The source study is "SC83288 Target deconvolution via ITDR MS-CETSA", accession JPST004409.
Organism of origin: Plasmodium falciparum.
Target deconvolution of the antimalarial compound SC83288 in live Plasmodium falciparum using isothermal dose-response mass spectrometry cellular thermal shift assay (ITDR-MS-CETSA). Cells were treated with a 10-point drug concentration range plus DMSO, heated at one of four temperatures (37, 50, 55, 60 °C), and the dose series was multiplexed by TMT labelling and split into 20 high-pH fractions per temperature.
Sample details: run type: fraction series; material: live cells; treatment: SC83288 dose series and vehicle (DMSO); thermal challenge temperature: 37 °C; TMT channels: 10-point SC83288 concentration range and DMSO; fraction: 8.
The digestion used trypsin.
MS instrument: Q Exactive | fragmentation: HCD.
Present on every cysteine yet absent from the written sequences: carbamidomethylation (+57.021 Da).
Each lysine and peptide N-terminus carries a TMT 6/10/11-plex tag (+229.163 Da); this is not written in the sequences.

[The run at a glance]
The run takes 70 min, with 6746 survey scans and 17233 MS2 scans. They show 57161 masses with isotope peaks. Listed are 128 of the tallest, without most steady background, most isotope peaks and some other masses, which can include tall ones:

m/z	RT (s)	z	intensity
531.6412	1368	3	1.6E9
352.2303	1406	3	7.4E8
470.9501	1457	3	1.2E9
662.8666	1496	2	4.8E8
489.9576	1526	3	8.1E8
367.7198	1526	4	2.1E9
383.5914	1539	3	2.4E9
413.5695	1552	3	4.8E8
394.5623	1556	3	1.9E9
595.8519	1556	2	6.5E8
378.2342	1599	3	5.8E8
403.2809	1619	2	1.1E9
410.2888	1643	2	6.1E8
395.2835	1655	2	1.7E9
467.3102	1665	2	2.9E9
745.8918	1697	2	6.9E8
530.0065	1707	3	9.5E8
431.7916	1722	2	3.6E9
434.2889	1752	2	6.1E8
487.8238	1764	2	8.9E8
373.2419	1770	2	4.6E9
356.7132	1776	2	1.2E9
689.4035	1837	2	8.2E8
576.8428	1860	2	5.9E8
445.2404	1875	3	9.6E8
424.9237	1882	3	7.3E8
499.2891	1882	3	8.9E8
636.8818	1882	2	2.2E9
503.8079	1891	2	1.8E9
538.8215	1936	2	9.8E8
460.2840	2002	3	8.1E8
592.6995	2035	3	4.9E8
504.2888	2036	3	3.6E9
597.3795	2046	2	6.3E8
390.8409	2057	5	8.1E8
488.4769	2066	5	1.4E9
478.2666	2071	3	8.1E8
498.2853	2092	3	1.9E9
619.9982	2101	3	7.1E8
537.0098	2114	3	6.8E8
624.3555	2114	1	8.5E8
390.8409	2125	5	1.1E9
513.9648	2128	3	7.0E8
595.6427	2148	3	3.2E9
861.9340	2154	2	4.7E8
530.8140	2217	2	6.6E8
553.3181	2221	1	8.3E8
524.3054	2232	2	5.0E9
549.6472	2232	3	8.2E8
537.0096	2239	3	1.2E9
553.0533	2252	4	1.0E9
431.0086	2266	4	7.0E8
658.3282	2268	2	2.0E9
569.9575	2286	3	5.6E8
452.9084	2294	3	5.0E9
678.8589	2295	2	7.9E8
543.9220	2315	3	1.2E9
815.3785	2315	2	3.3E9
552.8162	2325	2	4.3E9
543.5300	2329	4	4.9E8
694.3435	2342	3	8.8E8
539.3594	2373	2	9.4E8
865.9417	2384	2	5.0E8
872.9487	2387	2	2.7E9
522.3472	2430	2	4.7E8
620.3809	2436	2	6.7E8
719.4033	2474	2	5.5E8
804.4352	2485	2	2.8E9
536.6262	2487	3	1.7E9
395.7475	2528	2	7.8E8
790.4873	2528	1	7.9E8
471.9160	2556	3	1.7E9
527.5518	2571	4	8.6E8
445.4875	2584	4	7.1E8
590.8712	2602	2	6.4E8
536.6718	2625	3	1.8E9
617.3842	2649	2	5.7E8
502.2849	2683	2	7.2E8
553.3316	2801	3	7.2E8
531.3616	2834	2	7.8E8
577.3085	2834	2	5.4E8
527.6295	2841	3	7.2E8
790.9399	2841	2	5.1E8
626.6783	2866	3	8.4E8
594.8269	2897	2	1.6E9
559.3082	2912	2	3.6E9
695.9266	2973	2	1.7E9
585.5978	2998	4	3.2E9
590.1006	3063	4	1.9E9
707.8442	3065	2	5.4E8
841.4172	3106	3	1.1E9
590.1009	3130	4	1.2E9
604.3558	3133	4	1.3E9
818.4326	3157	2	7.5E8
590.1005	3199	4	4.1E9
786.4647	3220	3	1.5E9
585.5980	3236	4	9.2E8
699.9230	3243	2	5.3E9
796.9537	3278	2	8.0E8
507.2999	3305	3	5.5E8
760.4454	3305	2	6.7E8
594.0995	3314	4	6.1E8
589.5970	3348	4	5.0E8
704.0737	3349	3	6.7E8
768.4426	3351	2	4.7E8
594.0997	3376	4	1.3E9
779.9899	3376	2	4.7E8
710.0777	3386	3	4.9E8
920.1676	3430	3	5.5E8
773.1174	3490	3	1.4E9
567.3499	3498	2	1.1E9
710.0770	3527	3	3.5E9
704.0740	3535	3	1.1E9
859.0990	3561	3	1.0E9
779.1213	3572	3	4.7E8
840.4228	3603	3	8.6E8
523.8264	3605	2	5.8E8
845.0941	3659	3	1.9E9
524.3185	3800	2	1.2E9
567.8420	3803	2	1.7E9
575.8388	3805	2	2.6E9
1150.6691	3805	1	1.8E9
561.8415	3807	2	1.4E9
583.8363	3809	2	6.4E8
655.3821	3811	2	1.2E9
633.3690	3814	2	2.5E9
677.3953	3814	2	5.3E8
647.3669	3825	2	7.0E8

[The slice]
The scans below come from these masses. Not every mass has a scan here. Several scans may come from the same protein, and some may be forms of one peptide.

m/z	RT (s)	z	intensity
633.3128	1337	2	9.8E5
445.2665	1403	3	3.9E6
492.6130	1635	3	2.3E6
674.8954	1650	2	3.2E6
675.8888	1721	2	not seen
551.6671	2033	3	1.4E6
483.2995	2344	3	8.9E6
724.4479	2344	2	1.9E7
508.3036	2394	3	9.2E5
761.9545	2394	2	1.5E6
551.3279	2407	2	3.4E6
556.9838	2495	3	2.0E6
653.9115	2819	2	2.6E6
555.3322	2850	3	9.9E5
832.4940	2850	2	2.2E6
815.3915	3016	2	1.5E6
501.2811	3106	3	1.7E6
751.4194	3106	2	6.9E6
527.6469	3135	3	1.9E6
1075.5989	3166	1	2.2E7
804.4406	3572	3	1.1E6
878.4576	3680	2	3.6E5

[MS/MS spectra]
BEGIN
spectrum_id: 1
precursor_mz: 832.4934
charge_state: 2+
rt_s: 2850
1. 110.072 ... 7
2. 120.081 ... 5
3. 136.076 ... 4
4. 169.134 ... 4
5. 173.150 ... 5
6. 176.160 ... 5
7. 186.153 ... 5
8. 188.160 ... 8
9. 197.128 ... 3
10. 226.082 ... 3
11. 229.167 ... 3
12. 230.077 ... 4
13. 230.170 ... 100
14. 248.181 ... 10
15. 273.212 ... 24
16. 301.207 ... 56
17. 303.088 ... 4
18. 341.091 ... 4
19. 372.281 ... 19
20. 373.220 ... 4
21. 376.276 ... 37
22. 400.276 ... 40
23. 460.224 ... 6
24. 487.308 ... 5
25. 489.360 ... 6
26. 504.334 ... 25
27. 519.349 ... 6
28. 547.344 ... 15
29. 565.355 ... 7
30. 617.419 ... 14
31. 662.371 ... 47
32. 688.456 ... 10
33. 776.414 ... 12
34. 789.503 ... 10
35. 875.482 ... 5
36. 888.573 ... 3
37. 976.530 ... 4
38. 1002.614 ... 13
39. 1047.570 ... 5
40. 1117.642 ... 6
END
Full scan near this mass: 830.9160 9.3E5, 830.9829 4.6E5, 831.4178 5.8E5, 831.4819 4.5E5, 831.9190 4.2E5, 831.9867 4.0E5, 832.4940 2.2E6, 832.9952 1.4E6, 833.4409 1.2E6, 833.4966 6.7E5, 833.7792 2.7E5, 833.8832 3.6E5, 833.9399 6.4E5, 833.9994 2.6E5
Explained peaks: 120.08 imm F, 230.08 int. DN, 230.17 tag ion, 273.21 a1, 301.21 b1, 372.28 a2, 376.28 y1, 400.28 b2, 487.31 y2-NH3, 504.33 y2, 519.35 a3, 547.34 b3, 617.42 y3, 662.37 b4, 688.46 y4, 776.41 b5, 789.50 y5, 875.48 b6, 888.57 y6, 976.53 b7, 1002.61 y7, 1047.57 b8, 1117.64 y8
Top candidate: AVFDNVTAIQK
Confidence: 99%
Also possible: none in contention
From: Small ribosomal subunit protein eS12 (RPS12, O97249)

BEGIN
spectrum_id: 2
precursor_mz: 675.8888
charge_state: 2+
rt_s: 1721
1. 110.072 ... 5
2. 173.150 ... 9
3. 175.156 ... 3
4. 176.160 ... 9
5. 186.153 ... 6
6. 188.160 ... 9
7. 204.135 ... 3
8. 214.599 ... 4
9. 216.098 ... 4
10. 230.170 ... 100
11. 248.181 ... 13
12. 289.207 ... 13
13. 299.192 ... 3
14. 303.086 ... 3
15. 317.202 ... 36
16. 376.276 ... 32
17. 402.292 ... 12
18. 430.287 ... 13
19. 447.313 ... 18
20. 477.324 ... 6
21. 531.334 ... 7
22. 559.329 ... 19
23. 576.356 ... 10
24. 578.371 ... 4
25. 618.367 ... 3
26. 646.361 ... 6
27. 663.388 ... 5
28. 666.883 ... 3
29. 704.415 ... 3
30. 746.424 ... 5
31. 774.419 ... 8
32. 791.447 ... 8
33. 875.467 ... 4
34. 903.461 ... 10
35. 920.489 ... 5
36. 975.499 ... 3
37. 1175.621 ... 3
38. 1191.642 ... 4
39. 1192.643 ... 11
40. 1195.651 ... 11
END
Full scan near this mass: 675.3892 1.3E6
Explained peaks: 216.10 int. SQ, 230.17 tag ion, 289.21 a1, 317.20 b1, 376.28 y1, 402.29 a2, 430.29 b2, 447.31 y2, 531.33 a3, 559.33 b3, 576.36 y3, 618.37 a4, 646.36 b4, 704.42 y4, 746.42 a5, 774.42 b5, 791.45 y5, 875.47 a6, 903.46 b6, 920.49 y6
Top candidate: SIESQEAK isolated at M+1
Confidence: 99%
Also possible: none in contention
From: Small ribosomal subunit protein eS12 (RPS12, O97249)

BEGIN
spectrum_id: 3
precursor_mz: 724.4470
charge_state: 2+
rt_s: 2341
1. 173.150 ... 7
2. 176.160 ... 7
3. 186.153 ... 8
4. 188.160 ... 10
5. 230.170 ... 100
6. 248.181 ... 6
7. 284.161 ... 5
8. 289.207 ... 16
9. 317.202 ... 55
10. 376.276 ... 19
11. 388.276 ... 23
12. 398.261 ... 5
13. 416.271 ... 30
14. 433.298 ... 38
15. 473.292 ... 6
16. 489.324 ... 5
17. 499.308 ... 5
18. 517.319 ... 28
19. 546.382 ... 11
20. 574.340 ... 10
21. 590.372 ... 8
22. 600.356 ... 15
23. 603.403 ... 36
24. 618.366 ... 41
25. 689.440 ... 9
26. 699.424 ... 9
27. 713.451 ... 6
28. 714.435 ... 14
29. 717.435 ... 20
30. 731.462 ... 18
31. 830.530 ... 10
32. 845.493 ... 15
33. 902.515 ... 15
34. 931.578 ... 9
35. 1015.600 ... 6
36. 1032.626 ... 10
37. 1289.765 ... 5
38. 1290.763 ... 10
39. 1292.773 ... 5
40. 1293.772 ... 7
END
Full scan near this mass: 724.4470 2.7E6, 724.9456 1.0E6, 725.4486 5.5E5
Explained peaks: 230.17 tag ion, 289.21 a1, 317.20 b1, 376.28 y1, 388.28 a2, 398.26 b2-H2O, 416.27 b2, 433.30 y2, 489.32 a3, 499.31 b3-H2O, 517.32 b3, 546.38 y3, 590.37 a4, 600.36 b4-H2O, 603.40 y4, 618.37 b4, 689.44 a5, 699.42 b5-H2O, 714.44 y5-NH3, 717.44 b5, 731.46 y5, 830.53 y6, 845.49 b6, 902.52 b7, 931.58 y7, 1015.60 b8, 1032.63 y8
Top candidate: SVTTVQGLGK
Confidence: 99%
Also possible: none in contention
From: Translation initiation factor SUI1, putative (PF3D7_1243600, Q8I4Z4)

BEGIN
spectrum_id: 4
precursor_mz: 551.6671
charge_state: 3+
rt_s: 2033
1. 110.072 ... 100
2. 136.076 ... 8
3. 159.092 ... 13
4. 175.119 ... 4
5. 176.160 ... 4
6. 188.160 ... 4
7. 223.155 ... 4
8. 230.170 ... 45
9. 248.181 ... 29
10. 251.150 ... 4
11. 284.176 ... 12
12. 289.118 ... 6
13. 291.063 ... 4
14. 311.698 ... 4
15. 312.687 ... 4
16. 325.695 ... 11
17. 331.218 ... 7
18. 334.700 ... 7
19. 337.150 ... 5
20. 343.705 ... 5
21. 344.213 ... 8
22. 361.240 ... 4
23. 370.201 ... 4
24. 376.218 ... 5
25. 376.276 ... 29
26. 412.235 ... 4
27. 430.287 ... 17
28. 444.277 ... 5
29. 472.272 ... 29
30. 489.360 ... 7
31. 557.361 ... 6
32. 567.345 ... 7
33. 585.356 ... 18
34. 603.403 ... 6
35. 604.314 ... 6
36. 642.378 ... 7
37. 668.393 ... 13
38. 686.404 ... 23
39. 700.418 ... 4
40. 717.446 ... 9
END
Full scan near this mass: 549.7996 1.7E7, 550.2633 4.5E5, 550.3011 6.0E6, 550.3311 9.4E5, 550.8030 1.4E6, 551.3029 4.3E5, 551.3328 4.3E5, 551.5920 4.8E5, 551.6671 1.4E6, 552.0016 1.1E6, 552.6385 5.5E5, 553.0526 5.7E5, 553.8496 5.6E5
Explained peaks: 110.07 imm H, 223.16 int. HL-CO, 230.17 tag ion, 251.15 int. HL, 344.21 b1, 376.28 y1, 412.24 b5^2, 444.28 a2, 472.27 b2, 489.36 y2, 557.36 a3, 567.35 b3-H2O, 585.36 b3, 603.40 y3, 668.39 b4-H2O, 686.40 b4, 700.42 y4-NH3, 717.45 y4
Top candidate: NQITHLNNLK
Confidence: 99%
Also possible: none in contention
From: Sporozoite threonine-asparagine-rich protein (STARP, B0Z8H9)

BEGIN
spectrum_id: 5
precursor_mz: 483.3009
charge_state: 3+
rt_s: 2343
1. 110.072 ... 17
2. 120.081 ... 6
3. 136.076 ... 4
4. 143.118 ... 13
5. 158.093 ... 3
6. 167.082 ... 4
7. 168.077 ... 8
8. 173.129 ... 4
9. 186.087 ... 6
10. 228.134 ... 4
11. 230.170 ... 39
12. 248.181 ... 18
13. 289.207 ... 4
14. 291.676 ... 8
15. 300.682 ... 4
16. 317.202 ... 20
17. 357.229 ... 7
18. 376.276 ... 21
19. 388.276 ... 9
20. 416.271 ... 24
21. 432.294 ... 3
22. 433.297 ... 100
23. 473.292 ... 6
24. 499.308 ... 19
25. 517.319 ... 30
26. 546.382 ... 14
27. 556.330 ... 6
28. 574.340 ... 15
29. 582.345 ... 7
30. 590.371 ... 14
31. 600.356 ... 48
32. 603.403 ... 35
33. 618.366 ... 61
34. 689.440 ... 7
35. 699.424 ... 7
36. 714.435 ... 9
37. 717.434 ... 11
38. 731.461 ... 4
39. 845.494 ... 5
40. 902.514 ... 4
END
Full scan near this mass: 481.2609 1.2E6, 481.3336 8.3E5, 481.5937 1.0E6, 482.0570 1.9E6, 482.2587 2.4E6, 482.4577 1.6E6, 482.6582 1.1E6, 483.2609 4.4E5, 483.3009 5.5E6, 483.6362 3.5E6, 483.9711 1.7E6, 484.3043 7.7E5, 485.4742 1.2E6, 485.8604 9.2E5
Same neutral mass as scan 3, in a different charge state and at about the same time. Recurring here: scan 3's b5, b6, b7, y1, y2, y3, y4 and y5.
Explained peaks: 158.09 int. QG-CO, 186.09 int. QG, 228.13 int. VQ, 230.17 tag ion, 289.21 a1, 317.20 b1, 376.28 y1, 388.28 a2, 416.27 b2, 433.30 y2, 499.31 b3-H2O, 517.32 b3, 546.38 y3, 590.37 a4, 600.36 b4-H2O, 603.40 y4, 618.37 b4, 689.44 a5, 699.42 b5-H2O, 714.44 y5-NH3, 717.43 b5, 731.46 y5, 845.49 b6, 902.51 b7
Top candidate: SVTTVQGLGK
Confidence: 99%
Also possible: none in contention
From: Translation initiation factor SUI1, putative (PF3D7_1243600, Q8I4Z4)

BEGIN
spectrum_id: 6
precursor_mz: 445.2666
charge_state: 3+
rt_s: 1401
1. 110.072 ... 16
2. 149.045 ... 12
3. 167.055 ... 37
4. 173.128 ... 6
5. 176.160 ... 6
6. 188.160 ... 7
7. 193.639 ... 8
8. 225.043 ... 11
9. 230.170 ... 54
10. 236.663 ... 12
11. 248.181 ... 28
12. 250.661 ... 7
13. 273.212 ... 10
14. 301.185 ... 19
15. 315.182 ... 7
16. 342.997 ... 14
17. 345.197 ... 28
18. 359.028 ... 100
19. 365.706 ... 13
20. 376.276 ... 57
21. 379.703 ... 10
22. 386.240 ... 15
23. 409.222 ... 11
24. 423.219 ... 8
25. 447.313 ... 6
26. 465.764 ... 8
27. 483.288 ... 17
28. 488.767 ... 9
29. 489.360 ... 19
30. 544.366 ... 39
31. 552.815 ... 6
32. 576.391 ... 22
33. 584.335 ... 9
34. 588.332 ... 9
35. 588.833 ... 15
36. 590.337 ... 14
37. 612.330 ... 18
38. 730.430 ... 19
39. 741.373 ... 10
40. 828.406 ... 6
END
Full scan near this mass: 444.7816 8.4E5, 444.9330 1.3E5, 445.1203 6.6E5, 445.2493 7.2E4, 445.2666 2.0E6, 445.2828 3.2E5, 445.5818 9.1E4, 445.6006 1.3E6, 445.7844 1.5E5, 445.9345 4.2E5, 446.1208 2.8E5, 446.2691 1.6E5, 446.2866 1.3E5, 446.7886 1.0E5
Explained peaks: 193.64 b1^2, 230.17 tag ion, 250.66 b2^2, 315.18 b3^2, 376.28 y1, 379.70 b4^2, 423.22 b5^2, 483.29 b2-NH3, 489.36 y2, 576.39 y3, 612.33 b3-NH3, 741.37 b4-NH3, 828.41 b5-NH3
Top candidate: RNEESLK
Confidence: 99%
Also possible: none in contention
From: Erythrocyte binding protein BAEBL (baebl, Q967Z4)

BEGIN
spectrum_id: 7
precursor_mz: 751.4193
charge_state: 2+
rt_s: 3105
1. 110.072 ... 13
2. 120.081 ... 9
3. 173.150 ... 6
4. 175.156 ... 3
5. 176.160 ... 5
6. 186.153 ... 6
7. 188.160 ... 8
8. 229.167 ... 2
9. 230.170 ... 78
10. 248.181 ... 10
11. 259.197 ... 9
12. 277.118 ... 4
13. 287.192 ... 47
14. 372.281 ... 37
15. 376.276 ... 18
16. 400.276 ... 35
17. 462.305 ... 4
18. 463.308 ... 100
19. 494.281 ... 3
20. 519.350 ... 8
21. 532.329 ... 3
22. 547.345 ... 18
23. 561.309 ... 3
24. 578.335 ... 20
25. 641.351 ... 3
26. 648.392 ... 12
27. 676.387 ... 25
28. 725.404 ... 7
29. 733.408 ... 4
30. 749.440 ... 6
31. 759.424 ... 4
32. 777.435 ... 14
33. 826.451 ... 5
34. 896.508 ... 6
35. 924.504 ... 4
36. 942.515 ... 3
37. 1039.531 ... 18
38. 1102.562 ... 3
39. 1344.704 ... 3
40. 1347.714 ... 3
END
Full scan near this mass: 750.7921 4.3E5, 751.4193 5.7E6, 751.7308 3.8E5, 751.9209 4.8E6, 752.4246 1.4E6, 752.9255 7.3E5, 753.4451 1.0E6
Explained peaks: 120.08 imm F, 230.17 tag ion, 259.20 a1, 277.12 int. FE, 287.19 b1, 372.28 a2, 376.28 y1, 400.28 b2, 463.31 y2, 519.35 a3, 547.35 b3, 561.31 y3-NH3, 578.34 y3, 648.39 a4, 676.39 b4, 725.40 y4, 749.44 a5, 759.42 b5-H2O, 777.44 b5, 826.45 y5, 896.51 a6, 924.50 b6, 1039.53 b7, 1102.56 y7
Top candidate: GIFETFN(+0.98)SK
Confidence: 99%
Also possible: none in contention
From: T-complex protein 1 subunit epsilon (PF3D7_0320300, O97282)

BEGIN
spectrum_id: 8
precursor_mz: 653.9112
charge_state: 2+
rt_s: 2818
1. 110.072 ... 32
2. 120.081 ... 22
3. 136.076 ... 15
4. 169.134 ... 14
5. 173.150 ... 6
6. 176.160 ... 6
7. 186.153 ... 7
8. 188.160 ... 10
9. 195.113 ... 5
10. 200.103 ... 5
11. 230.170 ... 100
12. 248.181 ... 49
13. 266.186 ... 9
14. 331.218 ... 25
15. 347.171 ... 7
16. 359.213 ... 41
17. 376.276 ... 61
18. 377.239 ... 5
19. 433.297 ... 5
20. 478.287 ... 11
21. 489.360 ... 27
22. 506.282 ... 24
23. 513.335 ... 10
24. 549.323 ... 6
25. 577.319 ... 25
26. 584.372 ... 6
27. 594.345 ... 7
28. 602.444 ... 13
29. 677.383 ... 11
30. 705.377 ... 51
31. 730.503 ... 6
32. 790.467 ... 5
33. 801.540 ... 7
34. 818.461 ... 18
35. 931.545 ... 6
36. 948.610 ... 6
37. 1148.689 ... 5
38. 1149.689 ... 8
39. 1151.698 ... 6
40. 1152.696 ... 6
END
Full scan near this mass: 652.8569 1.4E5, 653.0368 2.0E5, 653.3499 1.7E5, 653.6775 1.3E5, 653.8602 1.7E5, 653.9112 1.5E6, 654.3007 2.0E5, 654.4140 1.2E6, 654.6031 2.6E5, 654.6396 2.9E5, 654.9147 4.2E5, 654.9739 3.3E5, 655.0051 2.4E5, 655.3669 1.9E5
Explained peaks: 120.08 imm F, 230.17 tag ion, 331.22 a1, 347.17 int. AFQ, 359.21 b1, 376.28 y1, 489.36 y2, 549.32 a3, 577.32 b3, 602.44 y3, 677.38 a4, 705.38 b4, 730.50 y4, 790.47 a5, 818.46 b5, 931.55 b6, 948.61 y6
Top candidate: EAFQILK
Confidence: 40%
Also possible: EFAQILK 25%
From: Uncharacterized protein (PF3D7_1318700, Q8IEC9), if the peptide is right

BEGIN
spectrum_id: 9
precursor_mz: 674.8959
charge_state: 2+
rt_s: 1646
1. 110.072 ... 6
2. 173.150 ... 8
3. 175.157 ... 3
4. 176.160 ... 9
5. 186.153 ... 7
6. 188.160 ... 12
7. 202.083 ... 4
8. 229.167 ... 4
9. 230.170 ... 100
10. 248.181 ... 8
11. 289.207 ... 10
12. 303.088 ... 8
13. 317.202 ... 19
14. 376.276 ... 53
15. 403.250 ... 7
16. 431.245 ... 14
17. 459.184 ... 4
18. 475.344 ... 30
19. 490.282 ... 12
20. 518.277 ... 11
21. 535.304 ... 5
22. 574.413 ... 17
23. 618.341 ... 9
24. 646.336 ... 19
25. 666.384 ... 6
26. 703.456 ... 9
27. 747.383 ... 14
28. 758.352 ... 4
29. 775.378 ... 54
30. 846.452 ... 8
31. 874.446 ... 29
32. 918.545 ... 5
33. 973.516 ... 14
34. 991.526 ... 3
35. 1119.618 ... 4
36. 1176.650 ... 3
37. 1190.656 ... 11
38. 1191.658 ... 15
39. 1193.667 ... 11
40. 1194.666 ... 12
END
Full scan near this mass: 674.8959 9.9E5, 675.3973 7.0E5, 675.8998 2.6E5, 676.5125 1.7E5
Explained peaks: 202.08 int. NS, 230.17 tag ion, 289.21 a1, 317.20 b1, 376.28 y1, 403.25 a2, 431.25 b2, 459.18 int. NSQE, 475.34 y2, 490.28 a3, 518.28 b3, 574.41 y3, 618.34 a4, 646.34 b4, 666.38 precursor-NH3^2, 703.46 y4, 747.38 a5, 758.35 b5-NH3, 775.38 b5, 846.45 a6, 874.45 b6, 918.55 y6, 973.52 b7
Top candidate: SNSQEVVK
Confidence: 99%
Also possible: none in contention
From: Probable cytosolic iron-sulfur protein assembly protein CIAO1 homolog (PF3D7_1209400, Q8I5V5)

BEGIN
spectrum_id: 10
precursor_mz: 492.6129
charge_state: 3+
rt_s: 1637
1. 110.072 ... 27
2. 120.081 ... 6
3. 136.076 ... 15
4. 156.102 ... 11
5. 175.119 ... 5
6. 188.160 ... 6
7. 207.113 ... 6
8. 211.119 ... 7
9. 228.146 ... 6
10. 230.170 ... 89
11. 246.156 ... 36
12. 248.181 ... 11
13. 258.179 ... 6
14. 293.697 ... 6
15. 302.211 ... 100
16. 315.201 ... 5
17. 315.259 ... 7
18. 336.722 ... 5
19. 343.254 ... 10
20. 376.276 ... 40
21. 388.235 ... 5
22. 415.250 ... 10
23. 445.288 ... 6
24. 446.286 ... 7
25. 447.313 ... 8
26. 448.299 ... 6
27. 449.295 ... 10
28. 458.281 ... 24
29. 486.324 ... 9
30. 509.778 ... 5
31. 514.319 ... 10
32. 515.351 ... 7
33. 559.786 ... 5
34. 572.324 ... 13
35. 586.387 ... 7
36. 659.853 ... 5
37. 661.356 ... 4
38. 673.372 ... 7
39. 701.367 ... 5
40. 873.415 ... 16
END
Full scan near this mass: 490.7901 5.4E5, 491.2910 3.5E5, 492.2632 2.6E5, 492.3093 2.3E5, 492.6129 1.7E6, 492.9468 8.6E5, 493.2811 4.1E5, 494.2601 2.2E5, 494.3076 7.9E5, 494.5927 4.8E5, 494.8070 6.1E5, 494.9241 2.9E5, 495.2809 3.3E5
Explained peaks: 228.15 int. AR, 230.17 tag ion, 258.18 y2-NH3^2, 293.70 y3-NH3^2, 302.21 y3^2, 315.26 a1, 343.25 b1, 376.28 y1, 388.24 y5^2, 458.28 b2, 509.78 y7^2, 515.35 y2-NH3, 572.32 b3, 586.39 y3-NH3, 673.37 a4, 701.37 b4, 873.42 b6
Top candidate: LDNEGN(+0.98)ARK
Confidence: 99%
Also possible: none in contention
From: Small ribosomal subunit protein eS12 (RPS12, O97249)

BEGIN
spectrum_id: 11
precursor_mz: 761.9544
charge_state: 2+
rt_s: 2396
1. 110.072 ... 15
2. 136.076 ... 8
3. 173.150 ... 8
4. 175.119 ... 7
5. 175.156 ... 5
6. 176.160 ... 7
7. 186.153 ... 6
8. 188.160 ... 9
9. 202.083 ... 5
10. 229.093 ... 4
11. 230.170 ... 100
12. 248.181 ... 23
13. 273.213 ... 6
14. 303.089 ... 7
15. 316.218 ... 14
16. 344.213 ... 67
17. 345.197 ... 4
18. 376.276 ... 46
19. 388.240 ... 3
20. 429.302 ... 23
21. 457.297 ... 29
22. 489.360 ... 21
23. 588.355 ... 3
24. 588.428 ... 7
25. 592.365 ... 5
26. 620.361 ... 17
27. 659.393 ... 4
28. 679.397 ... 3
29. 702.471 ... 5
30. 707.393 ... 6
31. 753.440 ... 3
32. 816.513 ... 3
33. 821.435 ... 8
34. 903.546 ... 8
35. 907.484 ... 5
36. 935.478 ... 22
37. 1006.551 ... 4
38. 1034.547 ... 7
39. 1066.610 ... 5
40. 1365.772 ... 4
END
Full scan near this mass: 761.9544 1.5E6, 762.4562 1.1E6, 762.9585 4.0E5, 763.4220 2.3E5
Explained peaks: 136.08 imm Y, 202.08 int. SN, 229.09 int. NN, 230.17 tag ion, 316.22 a1, 344.21 b1, 376.28 y1, 429.30 a2, 457.30 b2, 489.36 y2, 588.43 y3, 592.37 a3, 620.36 b3, 679.40 a4, 702.47 y4, 707.39 b4, 753.44 precursor-NH3^2, 816.51 y5, 821.44 b5, 903.55 y6, 907.48 a6, 935.48 b6, 1006.55 a7, 1034.55 b7, 1066.61 y7
Top candidate: NIYSNNVIK
Confidence: 99%
Also possible: none in contention
From: PFC0475c protein (PFC0475c, Q689C2)

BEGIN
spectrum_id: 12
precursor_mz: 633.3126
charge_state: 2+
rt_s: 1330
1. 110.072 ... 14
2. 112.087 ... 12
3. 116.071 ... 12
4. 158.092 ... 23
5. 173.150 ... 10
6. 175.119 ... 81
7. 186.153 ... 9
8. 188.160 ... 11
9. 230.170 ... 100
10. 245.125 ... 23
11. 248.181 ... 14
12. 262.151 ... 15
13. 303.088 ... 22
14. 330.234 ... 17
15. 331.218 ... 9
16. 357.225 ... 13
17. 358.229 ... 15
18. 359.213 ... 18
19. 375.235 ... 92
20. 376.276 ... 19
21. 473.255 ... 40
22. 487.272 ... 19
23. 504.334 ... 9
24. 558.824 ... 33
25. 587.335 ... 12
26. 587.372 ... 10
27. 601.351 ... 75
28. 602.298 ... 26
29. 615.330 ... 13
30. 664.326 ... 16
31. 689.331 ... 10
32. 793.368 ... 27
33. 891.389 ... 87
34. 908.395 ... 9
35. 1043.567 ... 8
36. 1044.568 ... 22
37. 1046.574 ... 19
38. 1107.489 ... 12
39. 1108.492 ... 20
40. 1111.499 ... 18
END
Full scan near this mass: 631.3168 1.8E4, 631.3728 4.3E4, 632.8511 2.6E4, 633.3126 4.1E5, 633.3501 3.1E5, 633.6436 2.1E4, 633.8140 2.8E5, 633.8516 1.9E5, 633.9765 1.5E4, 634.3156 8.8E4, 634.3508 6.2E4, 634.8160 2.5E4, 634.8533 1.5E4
Explained peaks: 112.09 imm R-NH3, 158.09 y1-NH3, 175.12 y1, 230.17 tag ion, 245.13 y2-NH3, 262.15 y2, 330.23 a1, 357.23 y3-H2O, 358.23 b1, 375.24 y3, 473.26 b2, 602.30 b3, 664.33 y6, 689.33 b4, 793.37 y7, 891.39 b6, 908.40 y8
Top candidate: QDESSDISR
Confidence: 95%
Also possible: none in contention
From: Erythrocyte binding protein BAEBL (baebl, Q967Z4)

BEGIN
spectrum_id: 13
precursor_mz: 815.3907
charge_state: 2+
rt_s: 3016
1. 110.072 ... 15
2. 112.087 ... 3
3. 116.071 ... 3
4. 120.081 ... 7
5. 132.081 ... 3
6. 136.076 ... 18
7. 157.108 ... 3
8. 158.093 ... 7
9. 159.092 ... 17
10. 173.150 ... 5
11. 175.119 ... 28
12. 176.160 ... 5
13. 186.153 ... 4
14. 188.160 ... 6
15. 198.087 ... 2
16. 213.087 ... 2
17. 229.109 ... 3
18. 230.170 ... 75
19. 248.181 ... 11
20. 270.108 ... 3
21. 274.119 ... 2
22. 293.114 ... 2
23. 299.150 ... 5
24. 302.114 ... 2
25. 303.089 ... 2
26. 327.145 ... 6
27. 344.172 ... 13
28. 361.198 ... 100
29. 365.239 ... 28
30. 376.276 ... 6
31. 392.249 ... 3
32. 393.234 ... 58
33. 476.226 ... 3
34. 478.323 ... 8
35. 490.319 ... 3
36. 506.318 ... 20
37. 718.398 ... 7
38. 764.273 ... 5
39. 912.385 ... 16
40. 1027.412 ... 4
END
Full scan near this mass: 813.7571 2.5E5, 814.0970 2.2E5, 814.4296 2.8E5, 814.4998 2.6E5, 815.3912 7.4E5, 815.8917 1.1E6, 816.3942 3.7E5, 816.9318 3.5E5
Explained peaks: 112.09 imm R-NH3, 136.08 imm Y, 157.11 y1-H2O, 158.09 y1-NH3, 159.09 imm W, 175.12 y1, 213.09 int. PN(+0.98), 230.17 tag ion, 270.11 int. PN(+0.98)G, 274.12 int. DW-CO, 293.11 int. YE, 302.11 int. DW, 344.17 y2-NH3, 361.20 y2, 365.24 a1, 393.23 b1, 476.23 y3, 478.32 a2, 506.32 b2, 718.40 b4, 912.39 y7, 1027.41 y8
Top candidate: YLPN(+0.98)GSYEDWR
Confidence: 99%
Also possible: none in contention
From: DNA-directed RNA polymerases I, II, and III subunit RPABC2, putative (PF3D7_0303300, O77315)

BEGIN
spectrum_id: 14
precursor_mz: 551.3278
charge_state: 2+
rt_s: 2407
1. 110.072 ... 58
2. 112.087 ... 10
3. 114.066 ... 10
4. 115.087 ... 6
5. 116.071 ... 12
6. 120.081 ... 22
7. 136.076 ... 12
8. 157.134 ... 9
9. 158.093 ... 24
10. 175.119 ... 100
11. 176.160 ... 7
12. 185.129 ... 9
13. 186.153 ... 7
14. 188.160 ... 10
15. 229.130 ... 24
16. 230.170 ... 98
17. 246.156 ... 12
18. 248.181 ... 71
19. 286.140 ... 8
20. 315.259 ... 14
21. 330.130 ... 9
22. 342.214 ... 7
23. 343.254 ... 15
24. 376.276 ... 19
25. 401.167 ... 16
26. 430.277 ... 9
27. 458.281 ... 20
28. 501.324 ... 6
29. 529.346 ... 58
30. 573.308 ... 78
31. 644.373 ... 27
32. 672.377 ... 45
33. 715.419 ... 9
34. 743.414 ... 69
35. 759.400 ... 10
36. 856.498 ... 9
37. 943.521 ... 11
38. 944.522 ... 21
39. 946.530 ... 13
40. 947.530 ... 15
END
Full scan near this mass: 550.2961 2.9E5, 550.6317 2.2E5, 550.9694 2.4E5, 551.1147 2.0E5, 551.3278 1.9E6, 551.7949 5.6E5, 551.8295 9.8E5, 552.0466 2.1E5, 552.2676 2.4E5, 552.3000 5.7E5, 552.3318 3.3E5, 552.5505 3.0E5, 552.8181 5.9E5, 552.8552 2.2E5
Explained peaks: 112.09 imm R-NH3, 157.13 int. AI-CO, 158.09 y1-NH3, 175.12 y1, 185.13 int. AI, 229.13 y2-NH3, 230.17 tag ion, 246.16 y2, 286.14 int. DVA, 315.26 a1, 330.13 int. DDV, 342.21 y3-NH3, 343.25 b1, 401.17 int. DDVA, 430.28 y4, 458.28 b2, 529.35 y5, 573.31 b3, 644.37 y6, 672.38 b4, 715.42 a5, 743.41 b5, 759.40 y7, 856.50 b6
Top candidate: IDDVAIAR
Confidence: 99%
Also possible: none in contention
From: 2-oxoglutarate dehydrogenase E1 component (PF3D7_0820700, Q8I6S5)

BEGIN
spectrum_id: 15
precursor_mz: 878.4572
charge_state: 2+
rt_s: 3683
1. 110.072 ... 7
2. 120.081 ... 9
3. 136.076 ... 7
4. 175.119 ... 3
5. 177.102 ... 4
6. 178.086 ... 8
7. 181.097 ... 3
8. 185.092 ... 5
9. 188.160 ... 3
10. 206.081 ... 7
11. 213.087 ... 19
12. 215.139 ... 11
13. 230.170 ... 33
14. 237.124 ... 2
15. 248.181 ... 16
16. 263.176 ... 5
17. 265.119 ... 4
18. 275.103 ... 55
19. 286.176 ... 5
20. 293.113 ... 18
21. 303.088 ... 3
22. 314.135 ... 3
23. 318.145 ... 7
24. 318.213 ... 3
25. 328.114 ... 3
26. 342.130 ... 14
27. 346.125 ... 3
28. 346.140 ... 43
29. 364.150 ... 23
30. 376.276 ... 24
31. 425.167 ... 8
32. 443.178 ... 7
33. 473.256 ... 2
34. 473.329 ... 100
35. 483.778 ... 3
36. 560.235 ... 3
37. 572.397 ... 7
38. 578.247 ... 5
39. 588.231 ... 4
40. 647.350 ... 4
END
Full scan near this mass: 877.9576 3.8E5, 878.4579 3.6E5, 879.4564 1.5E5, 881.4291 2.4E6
Explained peaks: nothing assigned
Top candidate: unidentified

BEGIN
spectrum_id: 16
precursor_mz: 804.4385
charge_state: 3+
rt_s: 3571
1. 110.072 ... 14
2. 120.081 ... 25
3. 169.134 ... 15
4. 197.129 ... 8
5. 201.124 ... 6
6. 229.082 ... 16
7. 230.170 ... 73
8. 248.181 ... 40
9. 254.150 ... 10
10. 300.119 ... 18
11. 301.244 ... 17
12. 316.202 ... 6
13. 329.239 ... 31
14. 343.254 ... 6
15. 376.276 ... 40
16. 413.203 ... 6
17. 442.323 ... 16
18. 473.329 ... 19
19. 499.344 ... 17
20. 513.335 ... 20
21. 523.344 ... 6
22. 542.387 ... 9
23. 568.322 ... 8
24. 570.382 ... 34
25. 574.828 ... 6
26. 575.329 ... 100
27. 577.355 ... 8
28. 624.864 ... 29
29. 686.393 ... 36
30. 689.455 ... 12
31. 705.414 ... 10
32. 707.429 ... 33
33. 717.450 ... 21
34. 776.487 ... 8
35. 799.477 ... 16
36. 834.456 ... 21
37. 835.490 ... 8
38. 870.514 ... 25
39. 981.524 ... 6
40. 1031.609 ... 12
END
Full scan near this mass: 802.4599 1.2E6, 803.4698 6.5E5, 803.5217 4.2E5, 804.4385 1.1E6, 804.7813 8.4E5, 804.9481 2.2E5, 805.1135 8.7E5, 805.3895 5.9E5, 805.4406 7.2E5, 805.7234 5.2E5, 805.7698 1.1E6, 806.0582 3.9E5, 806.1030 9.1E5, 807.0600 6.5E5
Explained peaks: 110.07 imm H, 230.17 tag ion, 301.24 a1, 329.24 b1, 376.28 y1, 442.32 b2, 513.34 y2, 686.39 b4, 799.48 b5, 870.51 b6
Top candidate: VIEDIALTVDIEENDHK
Confidence: 90%
Also possible: none in contention
From: T-complex protein 1 subunit epsilon (PF3D7_0320300, O97282)

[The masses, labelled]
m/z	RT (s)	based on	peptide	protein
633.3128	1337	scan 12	QDESSDISR	baebl
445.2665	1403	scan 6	RNEESLK	baebl
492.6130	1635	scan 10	LDNEGN(+0.98)ARK	RPS12
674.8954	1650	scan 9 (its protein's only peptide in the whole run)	SNSQEVVK	Probable cytosolic iron-sulfur protein assembly protein CIAO1 homolog (Q8I5V5) (rests on one peptide)
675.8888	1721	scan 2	SIESQEAK isolated at M+1	RPS12
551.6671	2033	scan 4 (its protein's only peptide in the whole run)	NQITHLNNLK	STARP (rests on one peptide)
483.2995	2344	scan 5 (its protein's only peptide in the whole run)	SVTTVQGLGK	Translation initiation factor SUI1, putative (Q8I4Z4) (rests on one peptide)
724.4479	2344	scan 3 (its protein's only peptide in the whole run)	SVTTVQGLGK	Translation initiation factor SUI1, putative (Q8I4Z4) (rests on one peptide)
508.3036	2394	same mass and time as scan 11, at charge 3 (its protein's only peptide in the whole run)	NIYSNNVIK	PFC0475c protein (Q689C2) (rests on one peptide)
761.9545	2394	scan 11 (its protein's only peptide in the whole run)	NIYSNNVIK	PFC0475c protein (Q689C2) (rests on one peptide)
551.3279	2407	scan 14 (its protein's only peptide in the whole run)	IDDVAIAR	2-oxoglutarate dehydrogenase E1 component (Q8I6S5) (rests on one peptide)
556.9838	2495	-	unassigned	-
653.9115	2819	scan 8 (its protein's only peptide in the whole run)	EAFQILK (only a guess)	Uncharacterized protein (Q8IEC9), if the peptide is right (rests on one peptide)
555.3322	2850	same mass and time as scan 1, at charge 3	AVFDNVTAIQK	RPS12
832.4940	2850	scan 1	AVFDNVTAIQK	RPS12
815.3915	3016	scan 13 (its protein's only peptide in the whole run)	YLPN(+0.98)GSYEDWR	DNA-directed RNA polymerases I, II, and III subunit RPABC2, putative (O77315) (rests on one peptide)
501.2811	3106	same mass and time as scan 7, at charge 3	GIFETFN(+0.98)SK	T-complex protein 1 subunit epsilon (O97282)
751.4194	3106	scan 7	GIFETFN(+0.98)SK	T-complex protein 1 subunit epsilon (O97282)
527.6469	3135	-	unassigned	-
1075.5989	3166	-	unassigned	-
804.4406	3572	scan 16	VIEDIALTVDIEENDHK	T-complex protein 1 subunit epsilon (O97282)
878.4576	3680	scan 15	unassigned	-

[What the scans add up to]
- Scans 1, 2 and 10: 3 peptides of Small ribosomal subunit protein eS12 (RPS12, O97249). These scans cover residues 17-27, 48-55 and 102-110 of its 141 residues.
- Scans 6 and 12: 2 peptides of Erythrocyte binding protein BAEBL (baebl, Q967Z4). These scans cover residues 35-43 and 573-579 of its 1210 residues.
- Scans 7 and 16: 2 peptides of T-complex protein 1 subunit epsilon (PF3D7_0320300, O97282). These scans cover residues 142-158 and 500-508 of its 535 residues.